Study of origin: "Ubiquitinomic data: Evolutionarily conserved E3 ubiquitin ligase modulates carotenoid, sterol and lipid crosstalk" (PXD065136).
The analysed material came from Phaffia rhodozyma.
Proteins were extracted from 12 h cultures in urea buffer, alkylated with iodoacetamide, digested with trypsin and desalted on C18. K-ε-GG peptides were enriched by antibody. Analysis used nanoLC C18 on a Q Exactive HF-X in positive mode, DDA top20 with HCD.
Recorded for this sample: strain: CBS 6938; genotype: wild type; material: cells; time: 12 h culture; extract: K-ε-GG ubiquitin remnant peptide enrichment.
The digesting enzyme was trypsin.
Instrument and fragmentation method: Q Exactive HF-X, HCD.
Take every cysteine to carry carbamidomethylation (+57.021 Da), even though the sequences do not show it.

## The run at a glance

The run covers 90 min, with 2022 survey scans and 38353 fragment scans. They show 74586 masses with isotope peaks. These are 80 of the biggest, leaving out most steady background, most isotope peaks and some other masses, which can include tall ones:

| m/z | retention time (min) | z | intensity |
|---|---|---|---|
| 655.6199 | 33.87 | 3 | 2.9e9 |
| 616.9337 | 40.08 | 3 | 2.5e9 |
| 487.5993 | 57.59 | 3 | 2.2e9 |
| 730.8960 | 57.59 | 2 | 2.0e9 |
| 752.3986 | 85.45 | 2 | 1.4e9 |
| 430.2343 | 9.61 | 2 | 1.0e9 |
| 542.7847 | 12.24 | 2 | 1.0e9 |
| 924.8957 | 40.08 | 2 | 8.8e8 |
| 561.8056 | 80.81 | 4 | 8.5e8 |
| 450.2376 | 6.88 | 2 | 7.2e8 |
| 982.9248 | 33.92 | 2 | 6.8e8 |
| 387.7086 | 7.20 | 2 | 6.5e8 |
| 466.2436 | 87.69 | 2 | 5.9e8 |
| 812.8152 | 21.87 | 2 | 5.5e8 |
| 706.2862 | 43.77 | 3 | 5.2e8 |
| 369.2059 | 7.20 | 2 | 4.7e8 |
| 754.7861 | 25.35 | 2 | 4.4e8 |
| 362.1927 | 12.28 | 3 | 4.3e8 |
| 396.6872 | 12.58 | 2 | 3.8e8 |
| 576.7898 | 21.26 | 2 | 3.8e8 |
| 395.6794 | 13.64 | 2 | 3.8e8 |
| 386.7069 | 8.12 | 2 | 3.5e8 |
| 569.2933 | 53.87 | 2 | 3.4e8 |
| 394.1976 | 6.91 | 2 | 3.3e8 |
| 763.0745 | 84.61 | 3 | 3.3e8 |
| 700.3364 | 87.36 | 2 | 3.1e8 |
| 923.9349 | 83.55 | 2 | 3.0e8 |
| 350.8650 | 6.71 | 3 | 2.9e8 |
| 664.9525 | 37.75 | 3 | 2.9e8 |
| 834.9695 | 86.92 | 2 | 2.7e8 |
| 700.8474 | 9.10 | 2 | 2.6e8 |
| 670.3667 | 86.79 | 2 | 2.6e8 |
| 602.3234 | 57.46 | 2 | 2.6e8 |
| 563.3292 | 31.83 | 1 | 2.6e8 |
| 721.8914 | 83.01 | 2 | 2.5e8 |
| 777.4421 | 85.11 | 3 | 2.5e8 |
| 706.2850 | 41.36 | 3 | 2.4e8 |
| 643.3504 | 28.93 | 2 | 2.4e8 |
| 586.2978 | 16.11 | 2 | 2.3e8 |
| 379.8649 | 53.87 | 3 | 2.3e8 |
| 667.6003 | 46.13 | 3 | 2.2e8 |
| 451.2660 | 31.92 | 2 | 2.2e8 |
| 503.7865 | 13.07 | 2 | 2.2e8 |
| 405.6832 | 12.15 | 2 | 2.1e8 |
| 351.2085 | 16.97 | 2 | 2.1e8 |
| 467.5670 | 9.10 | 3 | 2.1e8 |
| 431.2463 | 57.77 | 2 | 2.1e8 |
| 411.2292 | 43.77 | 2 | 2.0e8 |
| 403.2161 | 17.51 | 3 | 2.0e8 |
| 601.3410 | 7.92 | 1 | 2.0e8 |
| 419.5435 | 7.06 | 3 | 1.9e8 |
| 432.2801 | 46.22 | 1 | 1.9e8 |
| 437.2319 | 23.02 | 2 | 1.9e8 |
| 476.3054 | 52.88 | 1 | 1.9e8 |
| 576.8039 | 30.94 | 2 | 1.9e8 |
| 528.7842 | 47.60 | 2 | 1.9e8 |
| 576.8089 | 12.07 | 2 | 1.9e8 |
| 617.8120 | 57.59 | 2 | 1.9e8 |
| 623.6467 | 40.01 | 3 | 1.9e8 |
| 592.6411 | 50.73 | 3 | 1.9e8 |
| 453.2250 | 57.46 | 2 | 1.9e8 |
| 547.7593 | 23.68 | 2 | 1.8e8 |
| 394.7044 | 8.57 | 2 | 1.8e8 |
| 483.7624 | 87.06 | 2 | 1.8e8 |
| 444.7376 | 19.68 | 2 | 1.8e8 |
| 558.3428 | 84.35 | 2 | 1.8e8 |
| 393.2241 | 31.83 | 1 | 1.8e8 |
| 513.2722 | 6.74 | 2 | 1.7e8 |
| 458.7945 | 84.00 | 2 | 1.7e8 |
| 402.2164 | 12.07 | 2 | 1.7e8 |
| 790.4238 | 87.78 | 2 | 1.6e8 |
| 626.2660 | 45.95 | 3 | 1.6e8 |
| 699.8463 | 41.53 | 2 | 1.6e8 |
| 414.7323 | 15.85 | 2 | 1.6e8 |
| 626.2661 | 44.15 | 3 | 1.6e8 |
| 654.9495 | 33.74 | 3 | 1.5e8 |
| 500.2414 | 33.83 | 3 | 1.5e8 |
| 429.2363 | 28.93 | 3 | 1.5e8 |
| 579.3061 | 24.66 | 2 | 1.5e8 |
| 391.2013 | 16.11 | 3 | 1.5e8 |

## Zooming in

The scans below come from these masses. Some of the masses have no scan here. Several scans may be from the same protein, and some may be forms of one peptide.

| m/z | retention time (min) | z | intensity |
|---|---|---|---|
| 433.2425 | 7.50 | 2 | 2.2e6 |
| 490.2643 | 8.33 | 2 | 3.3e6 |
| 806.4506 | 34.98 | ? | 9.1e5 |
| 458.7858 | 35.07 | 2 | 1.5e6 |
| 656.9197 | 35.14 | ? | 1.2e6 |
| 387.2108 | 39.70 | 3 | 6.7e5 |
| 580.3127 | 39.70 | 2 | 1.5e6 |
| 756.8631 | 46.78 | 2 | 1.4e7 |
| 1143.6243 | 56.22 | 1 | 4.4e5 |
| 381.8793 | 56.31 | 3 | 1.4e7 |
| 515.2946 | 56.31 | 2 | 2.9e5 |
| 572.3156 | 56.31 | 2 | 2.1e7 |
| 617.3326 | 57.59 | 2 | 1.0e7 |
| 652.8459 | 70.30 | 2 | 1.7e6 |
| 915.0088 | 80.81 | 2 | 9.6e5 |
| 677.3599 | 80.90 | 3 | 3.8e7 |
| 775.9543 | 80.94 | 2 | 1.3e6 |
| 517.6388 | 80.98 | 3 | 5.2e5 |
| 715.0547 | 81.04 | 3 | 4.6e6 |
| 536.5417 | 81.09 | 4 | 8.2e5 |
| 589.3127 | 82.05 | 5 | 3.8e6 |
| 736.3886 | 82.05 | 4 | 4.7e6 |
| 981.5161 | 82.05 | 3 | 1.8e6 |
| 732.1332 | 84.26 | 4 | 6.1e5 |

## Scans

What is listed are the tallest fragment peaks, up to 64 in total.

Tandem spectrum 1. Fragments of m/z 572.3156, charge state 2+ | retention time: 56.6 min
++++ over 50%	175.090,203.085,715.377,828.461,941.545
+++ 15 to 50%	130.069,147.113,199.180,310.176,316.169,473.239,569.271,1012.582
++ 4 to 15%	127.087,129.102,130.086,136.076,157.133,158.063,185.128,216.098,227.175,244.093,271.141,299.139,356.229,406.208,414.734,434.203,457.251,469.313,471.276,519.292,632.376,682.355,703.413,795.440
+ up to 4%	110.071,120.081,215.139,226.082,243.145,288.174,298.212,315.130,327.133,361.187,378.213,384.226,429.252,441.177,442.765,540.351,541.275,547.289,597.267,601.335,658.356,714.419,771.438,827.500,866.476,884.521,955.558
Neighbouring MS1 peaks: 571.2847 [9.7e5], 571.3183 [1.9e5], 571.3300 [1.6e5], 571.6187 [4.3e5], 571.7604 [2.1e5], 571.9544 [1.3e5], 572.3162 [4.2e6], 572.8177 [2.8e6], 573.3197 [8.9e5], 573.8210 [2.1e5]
Proposed peptide: MAILK(+114.04)YYK - very strong
Peak identities: b2 203.09 | a2 175.09 | y5 828.46 | y4 715.38 | y6 941.55 | y3 473.24 | y7 1012.58 | b3 316.17 | y1 147.11 | y2 310.18 | int(IL-CO) 199.18 | int(K(+114.04)YY) 569.27 | int(K(+114.04)Y) 406.21 | int(LK(+114.04)Y) 519.29 | y1-NH3 130.09 | y1-H2O 129.10 | int(AI-CO) 157.13 | int(ILK(+114.04)) 469.31 | int(LK(+114.04)) 356.23 | int(ILK(+114.04)Y) 632.38 | int(LK(+114.04)YY) 682.36 | Y immonium 136.08 | y6 2+ 471.28 | int(AI) 185.13 | y5 2+ 414.73 | int(IL) 227.18 | int(YY-CO) 299.14 | int(AIL) 298.21 | int(K(+114.04)Y-CO) 378.21 | int(YY) 327.13 | b4 429.25 | int(AILK(+114.04)) 540.35 | a3 288.17

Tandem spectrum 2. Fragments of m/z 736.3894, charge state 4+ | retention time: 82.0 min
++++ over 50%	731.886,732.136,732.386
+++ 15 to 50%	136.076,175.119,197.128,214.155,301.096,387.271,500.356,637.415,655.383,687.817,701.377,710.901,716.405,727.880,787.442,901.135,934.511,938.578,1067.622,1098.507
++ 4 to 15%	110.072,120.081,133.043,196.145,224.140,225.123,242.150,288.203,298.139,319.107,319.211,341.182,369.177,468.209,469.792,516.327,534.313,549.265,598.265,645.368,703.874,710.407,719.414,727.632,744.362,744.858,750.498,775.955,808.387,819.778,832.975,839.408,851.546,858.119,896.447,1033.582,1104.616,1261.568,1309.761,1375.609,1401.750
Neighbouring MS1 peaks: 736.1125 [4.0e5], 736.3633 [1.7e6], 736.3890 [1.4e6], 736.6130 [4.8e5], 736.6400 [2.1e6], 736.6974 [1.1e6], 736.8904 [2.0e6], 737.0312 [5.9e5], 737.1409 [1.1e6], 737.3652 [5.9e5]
Proposed peptide: QLEDGRTLSDYNIQK(+114.04)ESTLHLVLR - very strong
Peak identities: parent-NH3 4+ 732.14 | parent-NH3 4+ M+1 732.39 | parent-H2O 4+ 731.89 | y11-NH3 2+ 710.90 | Y immonium 136.08 | b10-NH3 1098.51 | y5 637.42 | y10 2+ 655.38 | a2 214.16 | y4 500.36 | y8 938.58 | y22 3+ 901.14 | b12-H2O 2+ 687.82 | y9 1067.62 | y1 175.12 | y3 387.27 | y11 2+ 719.41 | y11-H2O 2+ 710.41 | b12-NH3 1375.61 | y5 2+ 319.21 | y12 2+ 775.96 | b10-H2O 2+ 549.27 | b2 242.15 | y6 750.50 | y7 851.55 | y20 3+ 819.78 | y2 288.20 | y13 2+ 832.98 | b11-NH3 1261.57 | b14-H2O 2+ 808.39 | b4-H2O 468.21 | b8-NH3 896.45 | b13-NH3 2+ 744.86 | y10 1309.76 | b2-NH3 225.12 | y21 3+ 858.12 | y9 2+ 534.31 | H immonium 110.07 | b2-H2O 224.14 | y8 2+ 469.79 | b13-H2O 2+ 744.36

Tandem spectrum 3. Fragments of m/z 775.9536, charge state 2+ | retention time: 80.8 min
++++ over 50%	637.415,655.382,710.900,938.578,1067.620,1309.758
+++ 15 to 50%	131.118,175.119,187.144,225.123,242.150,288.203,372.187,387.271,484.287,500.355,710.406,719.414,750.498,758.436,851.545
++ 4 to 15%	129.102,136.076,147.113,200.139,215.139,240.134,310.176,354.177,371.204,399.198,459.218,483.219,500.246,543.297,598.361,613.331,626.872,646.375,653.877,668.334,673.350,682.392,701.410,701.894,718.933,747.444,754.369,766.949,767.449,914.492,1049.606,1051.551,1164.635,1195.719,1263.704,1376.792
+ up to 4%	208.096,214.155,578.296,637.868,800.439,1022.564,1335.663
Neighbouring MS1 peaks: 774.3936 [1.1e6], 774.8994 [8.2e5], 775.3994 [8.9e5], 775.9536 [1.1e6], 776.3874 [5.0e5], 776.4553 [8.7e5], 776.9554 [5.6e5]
Against scan 2, this peptide measures about 1391.64 Da lighter. The peaks in common include scan 2's y5, y6, y7, y8, y9, y10, y10 2+ and y11 2+.
Proposed peptide: IQK(+114.04)ESTLHLVLR - very strong
Peak identities: y9 1067.62 | y8 938.58 | y10 1309.76 | y10 2+ 655.38 | y11-NH3 2+ 710.90 | y5 637.42 | y11-H2O 2+ 710.41 | b3 484.29 | y4 500.36 | b2 242.15 | y3 387.27 | y1 175.12 | y2 288.20 | y7 851.55 | y6 750.50 | y11 2+ 719.41 | b2-NH3 225.12 | int(K(+114.04)E) 372.19 | int(TL-CO) 187.14 | b9 1164.64 | b8 1051.55 | int(K(+114.04)E-H2O) 354.18 | b10 1263.70 | int(TL) 215.14 | parent-H2O 2+ M+1 767.45 | parent-H2O 2+ 766.95 | b4 613.33 | y9-H2O 1049.61 | y10-H2O 2+ 646.38 | b11 1376.79 | b7 914.49 | int(QK(+114.04)) 371.20 | int(QK(+114.04)E) 500.25 | int(K(+114.04)ES) 459.22 | a2 214.16

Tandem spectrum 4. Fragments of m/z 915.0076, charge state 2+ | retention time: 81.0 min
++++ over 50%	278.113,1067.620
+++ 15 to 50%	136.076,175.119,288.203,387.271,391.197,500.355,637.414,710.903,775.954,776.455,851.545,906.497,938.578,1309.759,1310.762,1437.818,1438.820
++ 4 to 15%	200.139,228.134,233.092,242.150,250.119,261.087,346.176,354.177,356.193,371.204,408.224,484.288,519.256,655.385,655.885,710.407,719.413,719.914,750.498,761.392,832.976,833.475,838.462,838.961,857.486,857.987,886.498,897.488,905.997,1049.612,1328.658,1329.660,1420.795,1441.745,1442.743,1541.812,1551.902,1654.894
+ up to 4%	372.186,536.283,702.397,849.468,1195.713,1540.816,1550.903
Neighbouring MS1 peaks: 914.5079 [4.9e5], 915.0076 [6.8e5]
Proposed peptide: DYINQKESTLHLVLR - moderate
Peak identities: y9 1067.62 | y8 938.58 | y5 637.41 | y12-NH3 2+ 710.90 | y3 387.27 | y1 175.12 | y2 288.20 | y13 2+ M+1 776.46 | y4 500.36 | int(YIN) 391.20 | y12 M+1 1438.82 | Y immonium 136.08 | y12 1437.82 | parent-H2O 2+ M+1 906.50 | y7 851.55 | y13 2+ 775.95 | y6 750.50 | y12-H2O 2+ 710.41 | y14 2+ M+1 857.99 | parent-H2O 2+ 906.00 | y12 2+ M+1 719.91 | y12 2+ 719.41 | b2-H2O 261.09 | int(YINQ) 519.26 | y14 2+ 857.49 | y12-NH3 1420.80 | int(INQK) 484.29 | y13 M+1 1551.90 | int(NQK) 371.20 | y9-H2O 1049.61 | int(IN) 228.13 | b14 1654.89 | int(INQ) 356.19 | int(IN-CO) 200.14 | y10 1195.71 | y13 1550.90

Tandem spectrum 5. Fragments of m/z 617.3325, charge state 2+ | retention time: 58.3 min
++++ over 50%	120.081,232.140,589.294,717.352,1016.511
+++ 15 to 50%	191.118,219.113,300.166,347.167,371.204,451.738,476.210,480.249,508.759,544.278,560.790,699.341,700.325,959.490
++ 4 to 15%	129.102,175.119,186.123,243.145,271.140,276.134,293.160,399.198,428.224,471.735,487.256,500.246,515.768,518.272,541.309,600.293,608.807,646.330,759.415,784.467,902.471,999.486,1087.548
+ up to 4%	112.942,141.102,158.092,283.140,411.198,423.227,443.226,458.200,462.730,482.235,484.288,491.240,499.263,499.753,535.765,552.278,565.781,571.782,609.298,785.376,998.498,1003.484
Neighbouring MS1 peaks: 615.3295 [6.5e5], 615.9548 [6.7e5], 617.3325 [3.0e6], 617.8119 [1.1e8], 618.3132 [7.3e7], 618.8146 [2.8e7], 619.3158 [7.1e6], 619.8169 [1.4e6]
Proposed peptide: IFAGKQLEDGR - very strong
Peak identities: y6 717.35 | y2 232.14 | y5 589.29 | F immonium 120.08 | int(FA-CO) 191.12 | y4 476.21 | y3 347.17 | int(FA) 219.11 | y10 2+ 560.79 | y6-NH3 700.33 | y6-H2O 699.34 | y8 2+ 451.74 | b4-H2O 371.20 | y9 2+ 487.26 | int(FAG) 276.13 | int(GK) 186.12 | y1 175.12 | y8 902.47 | y4-H2O 458.20 | y1-NH3 158.09 | y7 2+ 423.23 | y10-NH3 2+ 552.28 | y8-NH3 2+ 443.23

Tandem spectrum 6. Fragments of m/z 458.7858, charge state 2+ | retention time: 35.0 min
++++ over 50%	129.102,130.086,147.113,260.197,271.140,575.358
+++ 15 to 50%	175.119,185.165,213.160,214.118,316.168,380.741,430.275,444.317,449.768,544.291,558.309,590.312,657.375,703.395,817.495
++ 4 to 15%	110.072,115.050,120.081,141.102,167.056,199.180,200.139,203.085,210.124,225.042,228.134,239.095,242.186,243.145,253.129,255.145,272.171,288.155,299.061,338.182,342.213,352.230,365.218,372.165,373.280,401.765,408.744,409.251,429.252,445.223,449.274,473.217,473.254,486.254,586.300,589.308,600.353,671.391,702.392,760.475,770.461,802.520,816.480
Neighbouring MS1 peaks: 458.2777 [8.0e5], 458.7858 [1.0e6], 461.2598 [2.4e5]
Proposed peptide: VK(+114.04)MAILK - very strong
Peak identities: y5 575.36 | y1 147.11 | y1-H2O 129.10 | y2 260.20 | y1-NH3 130.09 | y6 817.50 | int(MAI) 316.17 | b5 657.38 | int(K(+114.04)MAI) 558.31 | b4 544.29 | y4 444.32 | y6 2+ 409.25 | y3 373.28 | b2 342.21 | y2-H2O 242.19 | int(K(+114.04)MA) 445.22 | int(MAIL) 429.25 | b6 770.46 | b3 473.25

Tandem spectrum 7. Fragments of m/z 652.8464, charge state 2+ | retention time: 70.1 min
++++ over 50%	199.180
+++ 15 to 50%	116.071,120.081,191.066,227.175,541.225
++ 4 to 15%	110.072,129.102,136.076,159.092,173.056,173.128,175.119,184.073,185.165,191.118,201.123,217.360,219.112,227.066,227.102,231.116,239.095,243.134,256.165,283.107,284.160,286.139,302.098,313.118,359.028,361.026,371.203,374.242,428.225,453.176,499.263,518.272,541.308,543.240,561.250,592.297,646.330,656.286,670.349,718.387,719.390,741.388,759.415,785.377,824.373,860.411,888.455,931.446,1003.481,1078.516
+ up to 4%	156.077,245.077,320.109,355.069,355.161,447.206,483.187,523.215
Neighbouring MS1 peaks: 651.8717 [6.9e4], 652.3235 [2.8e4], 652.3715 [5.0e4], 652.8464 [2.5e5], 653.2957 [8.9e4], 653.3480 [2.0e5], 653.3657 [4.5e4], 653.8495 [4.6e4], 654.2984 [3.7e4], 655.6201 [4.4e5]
Proposed peptide: LIFAGK(+114.04)QLEDG - very strong
Peak identities: a2 199.18 | b2 227.18 | F immonium 120.08 | y2 191.07 | y9 1078.52 | int(FAGK(+114.04)) 518.27 | y2-H2O 173.06 | y7 860.41 | b3 374.24 | int(FA-CO) 191.12 | int(FA) 219.11 | int(GK(+114.04)Q) 428.23 | int(ED-H2O) 227.07 | int(K(+114.04)Q) 371.20 | y8 931.45 | y5 561.25 | y6-H2O 785.38 | y5-H2O 543.24 | int(GK(+114.04)QL) 541.31 | y3-H2O 302.10 | int(LE) 243.13 | int(AGK(+114.04)Q) 499.26 | int(ED) 245.08 | y3 320.11

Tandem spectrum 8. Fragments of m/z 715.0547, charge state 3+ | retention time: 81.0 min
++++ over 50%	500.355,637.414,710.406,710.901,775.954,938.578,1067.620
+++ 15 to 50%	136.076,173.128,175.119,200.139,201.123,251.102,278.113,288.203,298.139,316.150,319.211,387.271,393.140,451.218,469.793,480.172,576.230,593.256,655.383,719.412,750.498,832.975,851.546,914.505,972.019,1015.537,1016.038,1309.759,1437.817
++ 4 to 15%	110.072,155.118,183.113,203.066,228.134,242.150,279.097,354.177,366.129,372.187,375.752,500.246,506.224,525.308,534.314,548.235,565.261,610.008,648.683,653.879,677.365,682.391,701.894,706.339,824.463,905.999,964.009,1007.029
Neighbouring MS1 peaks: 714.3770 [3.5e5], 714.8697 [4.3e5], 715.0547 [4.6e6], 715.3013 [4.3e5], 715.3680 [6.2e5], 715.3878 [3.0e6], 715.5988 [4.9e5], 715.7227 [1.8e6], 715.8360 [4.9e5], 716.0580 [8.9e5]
Against scan 3, the neutral mass is about 592.25 Da heavier. The peaks in common include scan 3's y5, y6, y7, y8, y9, y10, y10 2+ and y11 2+.
Proposed peptide: LSDYNIQK(+114.04)ESTLHLVLR - very strong
Peak identities: y11-NH3 2+ 710.90 | y5 637.41 | y11-H2O 2+ 710.41 | y8 938.58 | y9 1067.62 | y4 500.36 | y12 2+ 775.95 | y10 2+ 655.38 | b3 316.15 | y13 2+ 832.98 | Y immonium 136.08 | a2 173.13 | y3 387.27 | y16 2+ M+1 1016.04 | b3-H2O 298.14 | y1 175.12 | b2 201.12 | y11 2+ 719.41 | y2 288.20 | y10 1309.76 | int(DY-CO) 251.10 | int(YN) 278.11 | y16 2+ 1015.54 | y6 750.50 | y15 2+ 972.02 | int(DYN) 393.14 | b5 593.26 | y7 851.55 | y14 2+ 914.51 | y5 2+ 319.21 | y11 1437.82 | int(SDYN) 480.17 | int(NI-CO) 200.14 | y8 2+ 469.79 | b5-NH3 576.23 | y9 2+ 534.31 | y13-NH3 2+ 824.46 | b2-H2O 183.11 | int(DY) 279.10 | int(NI) 228.13 | y14 3+ 610.01 | int(SDY) 366.13 | int(K(+114.04)E-H2O) 354.18 | y16 3+ 677.37 | H immonium 110.07 | b6 706.34 | y9-H2O 2+ 525.31 | int(DYNI) 506.22 | y16-NH3 2+ 1007.03 | a5 565.26 | int(SD) 203.07 | y6 2+ 375.75 | int(QK(+114.04)E) 500.25 | y14-NH3 2+ 906.00 | int(IQ) 242.15 | int(K(+114.04)E) 372.19

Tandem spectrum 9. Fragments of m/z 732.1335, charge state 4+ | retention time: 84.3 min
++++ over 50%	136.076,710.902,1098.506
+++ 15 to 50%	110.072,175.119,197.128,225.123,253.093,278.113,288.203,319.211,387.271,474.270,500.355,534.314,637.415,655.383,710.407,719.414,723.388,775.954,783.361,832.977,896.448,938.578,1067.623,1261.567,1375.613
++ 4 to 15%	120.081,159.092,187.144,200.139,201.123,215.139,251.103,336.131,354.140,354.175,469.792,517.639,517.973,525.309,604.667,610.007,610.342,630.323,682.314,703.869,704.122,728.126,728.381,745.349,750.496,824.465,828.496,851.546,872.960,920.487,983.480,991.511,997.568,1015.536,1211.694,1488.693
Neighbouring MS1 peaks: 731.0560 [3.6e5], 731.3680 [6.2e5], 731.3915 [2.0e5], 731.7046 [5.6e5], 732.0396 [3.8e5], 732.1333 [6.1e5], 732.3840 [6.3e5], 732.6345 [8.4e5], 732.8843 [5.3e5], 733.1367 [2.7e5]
Compared with scan 2, the neutral mass is about 17.02 Da lighter. Shared peaks include that scan's y8, y8 2+, y9, y9 2+, y10 2+, y11 2+, y12 2+ and y13 2+. Moved by the same mass: scan 2's b2 to 225.12.
Proposed peptide: (-17.03)-QLEDGRTLSDYNIQK(+114.04)ESTLHLVLR - very strong
Peak identities: Y immonium 136.08 | y11-NH3 2+ 710.90 | b10 1098.51 | y10 2+ 655.38 | y4 500.36 | y5 637.42 | b12 1375.61 | y11-H2O 2+ 710.41 | y12 2+ 775.95 | y3 387.27 | a2 197.13 | y11 2+ 719.41 | y1 175.12 | b8 896.45 | y5 2+ 319.21 | y9 1067.62 | b11 1261.57 | y8 938.58 | y13 2+ 832.98 | y2 288.20 | H immonium 110.07 | b2 225.12 | int(YN) 278.11 | y9 2+ 534.31 | b7 783.36 | y12 3+ M+1 517.97 | b9 983.48 | y12 3+ 517.64 | y9-H2O 2+ 525.31 | y6 750.50 | y14 3+ M+1 610.34 | int(TL-CO) 187.14 | b6 682.31 | y8 2+ 469.79 | b13 1488.69 | int(LS) 201.12 | y7 851.55 | y13-NH3 2+ 824.47 | y14 3+ 610.01 | int(TL) 215.14 | y16 2+ 1015.54

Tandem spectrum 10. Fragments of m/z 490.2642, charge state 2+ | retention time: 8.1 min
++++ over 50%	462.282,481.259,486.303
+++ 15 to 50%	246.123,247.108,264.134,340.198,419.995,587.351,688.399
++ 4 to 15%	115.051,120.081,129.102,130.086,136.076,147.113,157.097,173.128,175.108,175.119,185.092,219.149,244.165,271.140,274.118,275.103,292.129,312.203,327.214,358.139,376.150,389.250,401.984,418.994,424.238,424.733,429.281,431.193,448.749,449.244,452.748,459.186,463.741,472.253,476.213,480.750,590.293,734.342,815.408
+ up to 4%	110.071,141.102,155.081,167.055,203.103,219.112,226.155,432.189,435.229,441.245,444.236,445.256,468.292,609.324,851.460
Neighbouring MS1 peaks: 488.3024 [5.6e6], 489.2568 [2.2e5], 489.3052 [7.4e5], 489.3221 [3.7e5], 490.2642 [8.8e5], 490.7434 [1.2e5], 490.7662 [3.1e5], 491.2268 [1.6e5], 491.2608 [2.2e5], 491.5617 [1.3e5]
Proposed peptide: QYTTPK(+114.04)K - very strong
Peak identities: y3 486.30 | parent-H2O 2+ 481.26 | y5 688.40 | a2 264.13 | int(PK(+114.04)) 340.20 | y4 587.35 | y1-H2O 129.10 | b2-H2O 274.12 | y1 147.11 | y2 389.25 | int(TT-H2O) 185.09 | Y immonium 136.08 | b3-NH3 376.15 | y1-NH3 130.09 | int(TT-CO) 175.11 | b2-NH3 275.10 | b2 292.13 | b4-H2O 476.21 | b6-H2O 815.41 | int(PK(+114.04)-CO) 312.20 | int(TPK(+114.04)) 441.25 | y3-H2O 468.29 | y6 851.46 | int(TT) 203.10

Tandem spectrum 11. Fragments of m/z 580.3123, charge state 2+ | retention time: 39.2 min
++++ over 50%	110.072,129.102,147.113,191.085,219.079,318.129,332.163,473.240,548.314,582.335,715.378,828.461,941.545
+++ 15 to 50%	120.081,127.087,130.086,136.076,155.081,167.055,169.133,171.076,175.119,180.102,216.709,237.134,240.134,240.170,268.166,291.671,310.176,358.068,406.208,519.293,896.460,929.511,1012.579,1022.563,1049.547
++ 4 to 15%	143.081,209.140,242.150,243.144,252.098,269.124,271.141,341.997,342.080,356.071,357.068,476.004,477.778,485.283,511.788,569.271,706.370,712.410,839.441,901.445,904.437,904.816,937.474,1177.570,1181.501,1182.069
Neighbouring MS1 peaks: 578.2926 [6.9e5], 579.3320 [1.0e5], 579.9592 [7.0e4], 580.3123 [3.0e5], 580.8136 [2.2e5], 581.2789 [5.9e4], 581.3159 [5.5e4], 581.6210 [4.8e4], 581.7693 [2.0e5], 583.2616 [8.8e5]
Compared with scan 1, the neutral mass is about 15.99 Da heavier. Shared peaks include scan 1's y1, y2, y3, y4, y5, y6 and y7. Shifted by that mass: that scan's b2 to 219.08, b3 to 332.16.
Proposed peptide: M(+15.99)AILK(+114.04)YYK - very strong
Peak identities: a2 191.09 | y5 828.46 | b3 332.16 | y1-H2O 129.10 | b2 219.08 | y4 715.38 | parent-CH4SO 2+ 548.31 | y1 147.11 | y6 941.55 | y3 473.24 | y2 310.18 | b3-CH4SO 268.17 | Y immonium 136.08 | y1-NH3 130.09 | y7 1012.58 | b2-CH4SO 155.08 | int(LK(+114.04)Y) 519.29 | int(K(+114.04)YY) 569.27

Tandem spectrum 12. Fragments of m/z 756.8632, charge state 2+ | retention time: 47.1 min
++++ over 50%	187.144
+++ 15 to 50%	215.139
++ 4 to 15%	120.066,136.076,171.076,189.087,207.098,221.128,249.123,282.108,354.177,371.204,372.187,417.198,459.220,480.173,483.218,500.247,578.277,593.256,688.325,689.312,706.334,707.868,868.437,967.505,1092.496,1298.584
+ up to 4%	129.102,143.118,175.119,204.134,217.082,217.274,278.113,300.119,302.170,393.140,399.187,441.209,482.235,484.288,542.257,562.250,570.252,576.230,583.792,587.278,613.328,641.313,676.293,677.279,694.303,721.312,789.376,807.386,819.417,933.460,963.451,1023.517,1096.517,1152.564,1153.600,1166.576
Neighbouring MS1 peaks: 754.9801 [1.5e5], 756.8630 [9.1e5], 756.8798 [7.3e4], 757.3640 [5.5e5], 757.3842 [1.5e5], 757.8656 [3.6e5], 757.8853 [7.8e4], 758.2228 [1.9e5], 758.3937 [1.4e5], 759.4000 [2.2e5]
Proposed peptide: TLSDYNIQK(+114.04)EST - very strong
Peak identities: a2 187.14 | b2 215.14 | y4 578.28 | y2-H2O 189.09 | y2 207.10 | int(K(+114.04)E) 372.19 | int(K(+114.04)E-H2O) 354.18 | y5 706.33 | int(QK(+114.04)E) 500.25 | y5-H2O 688.33 | Y immonium 136.08 | y5-NH3 689.31 | y10 1298.58 | y1 120.07 | int(K(+114.04)ES) 459.22 | int(SDYN) 480.17 | b4 417.20 | int(QK(+114.04)) 371.20 | b6 694.30 | int(YN) 278.11 | b3 302.17 | b7 807.39 | y6 819.42 | b7-H2O 789.38 | b6-H2O 676.29 | b5-H2O 562.25 | int(QK(+114.04)E-H2O) 482.24 | b6-NH3 677.28 | y7 933.46 | int(IQK(+114.04)E) 613.33 | int(K(+114.04)ES-H2O) 441.21 | int(QK(+114.04)ES) 587.28 | b4-H2O 399.19 | int(DYN) 393.14 | y8 1096.52 | int(ES) 217.08 | int(IQK(+114.04)) 484.29

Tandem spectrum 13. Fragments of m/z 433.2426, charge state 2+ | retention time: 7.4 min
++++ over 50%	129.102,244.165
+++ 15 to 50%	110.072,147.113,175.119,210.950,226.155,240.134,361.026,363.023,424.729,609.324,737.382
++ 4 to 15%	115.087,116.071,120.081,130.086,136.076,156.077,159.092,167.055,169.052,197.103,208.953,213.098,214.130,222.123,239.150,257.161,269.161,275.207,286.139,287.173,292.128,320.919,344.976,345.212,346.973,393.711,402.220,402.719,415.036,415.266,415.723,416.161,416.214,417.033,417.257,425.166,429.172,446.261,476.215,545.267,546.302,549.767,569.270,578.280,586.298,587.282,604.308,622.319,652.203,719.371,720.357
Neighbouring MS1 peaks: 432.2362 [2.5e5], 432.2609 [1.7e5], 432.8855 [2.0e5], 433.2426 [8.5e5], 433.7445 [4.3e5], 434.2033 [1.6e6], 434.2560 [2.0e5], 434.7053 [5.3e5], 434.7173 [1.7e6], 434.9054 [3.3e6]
Proposed peptide: KQYTTPK - very strong
Peak identities: y1-H2O 129.10 | y2 244.17 | y5 609.32 | y6 737.38 | parent-NH3 2+ 424.73 | y1 147.11 | y2-H2O 226.16 | b2-NH3 240.13 | y6-NH3 720.36 | b5 622.32 | y3 345.21 | y1-NH3 130.09 | b2-H2O 239.15 | b6 719.37 | b5-H2O 604.31 | b2 257.16 | y4 446.26 | Y immonium 136.08

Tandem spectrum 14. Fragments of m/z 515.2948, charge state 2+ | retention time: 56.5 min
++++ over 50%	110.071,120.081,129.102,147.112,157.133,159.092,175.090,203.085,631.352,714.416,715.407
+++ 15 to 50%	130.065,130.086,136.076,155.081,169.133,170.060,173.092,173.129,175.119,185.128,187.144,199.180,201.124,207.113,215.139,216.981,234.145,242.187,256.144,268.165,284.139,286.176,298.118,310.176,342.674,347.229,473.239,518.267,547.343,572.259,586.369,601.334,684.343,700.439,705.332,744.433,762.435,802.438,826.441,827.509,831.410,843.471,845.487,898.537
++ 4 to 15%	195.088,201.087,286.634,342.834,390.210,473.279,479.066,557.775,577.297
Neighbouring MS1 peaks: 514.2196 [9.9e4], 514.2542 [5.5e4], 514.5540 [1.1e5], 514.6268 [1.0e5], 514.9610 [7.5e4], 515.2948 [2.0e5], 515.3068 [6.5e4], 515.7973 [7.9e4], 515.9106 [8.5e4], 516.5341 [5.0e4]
Relative to scan 1, the neutral mass is about 114.04 Da lighter. Shared peaks include that scan's b2, y1, y2 and y3. Shifted by that mass: scan 1's y4 to 601.33, y5 to 714.42, y6 to 827.51, y7 to 898.54.
Proposed peptide: MAILKYYK - very strong
Peak identities: y1-H2O 129.10 | y1 147.11 | y5 714.42 | a2 175.09 | b2 203.09 | Y immonium 136.08 | y3 473.24 | y6 827.51 | y7 898.54 | y1-NH3 130.09 | y4 601.33 | y2 310.18

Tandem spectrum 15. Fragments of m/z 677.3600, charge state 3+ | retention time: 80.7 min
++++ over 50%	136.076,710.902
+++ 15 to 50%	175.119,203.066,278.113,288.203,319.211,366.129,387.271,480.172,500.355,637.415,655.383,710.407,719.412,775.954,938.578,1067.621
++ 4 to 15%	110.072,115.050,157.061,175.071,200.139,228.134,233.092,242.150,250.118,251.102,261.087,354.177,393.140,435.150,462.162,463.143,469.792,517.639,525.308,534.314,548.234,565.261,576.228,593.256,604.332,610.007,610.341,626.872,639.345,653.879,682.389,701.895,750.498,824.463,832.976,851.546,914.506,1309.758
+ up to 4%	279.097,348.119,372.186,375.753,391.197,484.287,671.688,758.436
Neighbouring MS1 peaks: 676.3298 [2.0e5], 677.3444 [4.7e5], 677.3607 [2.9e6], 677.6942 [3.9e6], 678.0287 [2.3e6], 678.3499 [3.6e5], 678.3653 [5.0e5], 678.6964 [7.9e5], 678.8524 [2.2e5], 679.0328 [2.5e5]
Compared with scan 8, the neutral mass is about 113.08 Da lighter. Shared peaks include that scan's y9 2+, y10, y10 2+, y11 2+, y12 2+, y13 2+, y14 2+ and y14 3+. Shifted by that mass: scan 8's b3 to 203.07 (b2 here), b5 to 480.17 (b4 here), b6 to 593.26 (b5 here).
Proposed peptide: SDYNIQK(+114.04)ESTLHLVLR - very strong
Peak identities: Y immonium 136.08 | y11-NH3 2+ 710.90 | y5 637.42 | int(YN) 278.11 | y11-H2O 2+ 710.41 | y10 2+ 655.38 | y4 500.36 | y8 938.58 | y9 1067.62 | b4 480.17 | y12 2+ 775.95 | y3 387.27 | b2 203.07 | y1 175.12 | y11 2+ 719.41 | y5 2+ 319.21 | b3 366.13 | y2 288.20 | y13 2+ 832.98 | a2 175.07 | y9 2+ 534.31 | y6 750.50 | int(NI-CO) 200.14 | b5 593.26 | y7 851.55 | y10 1309.76 | y8 2+ 469.79 | y14 3+ M+1 610.34 | int(K(+114.04)E-H2O) 354.18 | int(DY-CO) 251.10 | y9-H2O 2+ 525.31 | H immonium 110.07 | y14 3+ 610.01 | y13-NH3 2+ 824.46 | y14 2+ 914.51 | int(NI) 228.13 | b5-NH3 576.23 | a5 565.26 | int(IQ) 242.15 | int(DYN) 393.14 | int(YN-CO) 250.12 | b4-H2O 462.16 | b4-NH3 463.14 | b3-H2O 348.12 | int(YNI) 391.20 | int(IQK(+114.04)) 484.29 | parent-NH3 3+ 671.69 | int(DY) 279.10 | y6 2+ 375.75 | int(K(+114.04)E) 372.19

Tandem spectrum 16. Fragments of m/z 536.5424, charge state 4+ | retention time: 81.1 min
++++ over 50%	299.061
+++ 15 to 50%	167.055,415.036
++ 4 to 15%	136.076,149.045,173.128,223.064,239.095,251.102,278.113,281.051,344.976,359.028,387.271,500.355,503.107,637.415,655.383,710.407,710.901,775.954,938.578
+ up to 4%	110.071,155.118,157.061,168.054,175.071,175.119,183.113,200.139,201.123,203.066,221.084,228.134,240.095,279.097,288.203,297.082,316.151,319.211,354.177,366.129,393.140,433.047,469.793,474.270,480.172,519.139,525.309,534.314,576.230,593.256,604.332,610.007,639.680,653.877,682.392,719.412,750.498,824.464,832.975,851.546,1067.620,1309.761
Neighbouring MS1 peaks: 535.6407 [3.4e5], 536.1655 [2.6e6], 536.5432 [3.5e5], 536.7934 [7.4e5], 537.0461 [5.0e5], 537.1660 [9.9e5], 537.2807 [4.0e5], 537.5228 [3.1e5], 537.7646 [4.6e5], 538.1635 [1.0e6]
The same neutral mass as scan 8, at another charge and at about the same time. Recurring here: scan 8's y9, y9 2+, y10, y10 2+, y11 2+, y12 2+, y13 2+ and y14 3+.
Proposed peptide: LSDYNIQK(+114.04)ESTLHLVLR - very strong
Peak identities: Y immonium 136.08 | y11-NH3 2+ 710.90 | y10 2+ 655.38 | y4 500.36 | y5 637.42 | y11-H2O 2+ 710.41 | a2 173.13 | y3 387.27 | y12 2+ 775.95 | y8 938.58 | y5 2+ 319.21 | y9 1067.62 | y1 175.12 | y11 2+ 719.41 | b2 201.12 | y9 2+ 534.31 | y13 2+ 832.98 | int(SDYN) 480.17 | y2 288.20 | H immonium 110.07 | int(DYN) 393.14 | y6 750.50 | b5 593.26 | y8 2+ 469.79 | y14 3+ 610.01 | int(SDY) 366.13 | y9-H2O 2+ 525.31 | y13-NH3 2+ 824.46 | y7 851.55 | y10 1309.76 | b5-NH3 576.23 | b3 316.15 | b2-H2O 183.11

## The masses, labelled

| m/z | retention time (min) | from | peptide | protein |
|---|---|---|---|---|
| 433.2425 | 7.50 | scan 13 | KQYTTPK | Ubiquitin-40s ribosomal protein s31 fusion protein (A0A0F7SE89) |
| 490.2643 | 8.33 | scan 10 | QYTTPK(+114.04)K | Ubiquitin-40s ribosomal protein s31 fusion protein (A0A0F7SE89) |
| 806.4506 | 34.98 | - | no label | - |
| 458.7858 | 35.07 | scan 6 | VK(+114.04)MAILK | Ubiquitin-40s ribosomal protein s31 fusion protein (A0A0F7SE89) |
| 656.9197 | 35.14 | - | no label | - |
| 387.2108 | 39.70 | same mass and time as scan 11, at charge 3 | M(+15.99)AILK(+114.04)YYK | Ubiquitin-40s ribosomal protein s31 fusion protein (A0A0F7SE89) |
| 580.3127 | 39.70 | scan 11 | M(+15.99)AILK(+114.04)YYK | Ubiquitin-40s ribosomal protein s31 fusion protein (A0A0F7SE89) |
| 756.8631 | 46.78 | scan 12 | TLSDYNIQK(+114.04)EST | Ubiquitin-40s ribosomal protein s31 fusion protein (A0A0F7SE89) |
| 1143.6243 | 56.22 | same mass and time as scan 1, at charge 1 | MAILK(+114.04)YYK | Ubiquitin-40s ribosomal protein s31 fusion protein (A0A0F7SE89) |
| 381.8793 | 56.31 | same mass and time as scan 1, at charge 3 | MAILK(+114.04)YYK | Ubiquitin-40s ribosomal protein s31 fusion protein (A0A0F7SE89) |
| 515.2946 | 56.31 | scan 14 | MAILKYYK | Ubiquitin-40s ribosomal protein s31 fusion protein (A0A0F7SE89) |
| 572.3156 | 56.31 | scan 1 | MAILK(+114.04)YYK | Ubiquitin-40s ribosomal protein s31 fusion protein (A0A0F7SE89) |
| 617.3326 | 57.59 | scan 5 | IFAGKQLEDGR | Ubiquitin-40s ribosomal protein s31 fusion protein (A0A0F7SE89) |
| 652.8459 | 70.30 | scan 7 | LIFAGK(+114.04)QLEDG | Ubiquitin-40s ribosomal protein s31 fusion protein (A0A0F7SE89) |
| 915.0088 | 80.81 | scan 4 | DYINQKESTLHLVLR (uncertain) | - |
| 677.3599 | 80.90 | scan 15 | SDYNIQK(+114.04)ESTLHLVLR | Ubiquitin-40s ribosomal protein s31 fusion protein (A0A0F7SE89) |
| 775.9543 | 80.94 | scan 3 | IQK(+114.04)ESTLHLVLR | Ubiquitin-40s ribosomal protein s31 fusion protein (A0A0F7SE89) |
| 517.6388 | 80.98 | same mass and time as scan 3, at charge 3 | IQK(+114.04)ESTLHLVLR | Ubiquitin-40s ribosomal protein s31 fusion protein (A0A0F7SE89) |
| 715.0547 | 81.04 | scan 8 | LSDYNIQK(+114.04)ESTLHLVLR | Ubiquitin-40s ribosomal protein s31 fusion protein (A0A0F7SE89) |
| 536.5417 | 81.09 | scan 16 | LSDYNIQK(+114.04)ESTLHLVLR | Ubiquitin-40s ribosomal protein s31 fusion protein (A0A0F7SE89) |
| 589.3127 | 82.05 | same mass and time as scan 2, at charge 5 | QLEDGRTLSDYNIQK(+114.04)ESTLHLVLR | Ubiquitin-40s ribosomal protein s31 fusion protein (A0A0F7SE89) |
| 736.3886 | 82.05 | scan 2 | QLEDGRTLSDYNIQK(+114.04)ESTLHLVLR | Ubiquitin-40s ribosomal protein s31 fusion protein (A0A0F7SE89) |
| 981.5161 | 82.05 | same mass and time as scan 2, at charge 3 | QLEDGRTLSDYNIQK(+114.04)ESTLHLVLR | Ubiquitin-40s ribosomal protein s31 fusion protein (A0A0F7SE89) |
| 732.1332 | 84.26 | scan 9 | (-17.03)-QLEDGRTLSDYNIQK(+114.04)ESTLHLVLR | Ubiquitin-40s ribosomal protein s31 fusion protein (A0A0F7SE89) |

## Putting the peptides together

- Scans 1, 2, 3, 5, 6, 7, 8, 9, 10, 11, 12, 13, 14, 15 and 16: 11 peptides of Ubiquitin-40s ribosomal protein s31 fusion protein (A0A0F7SE89, Phaffia rhodozyma). These scans cover residues 54-83, 94-101 and 109-118 of its 169 residues.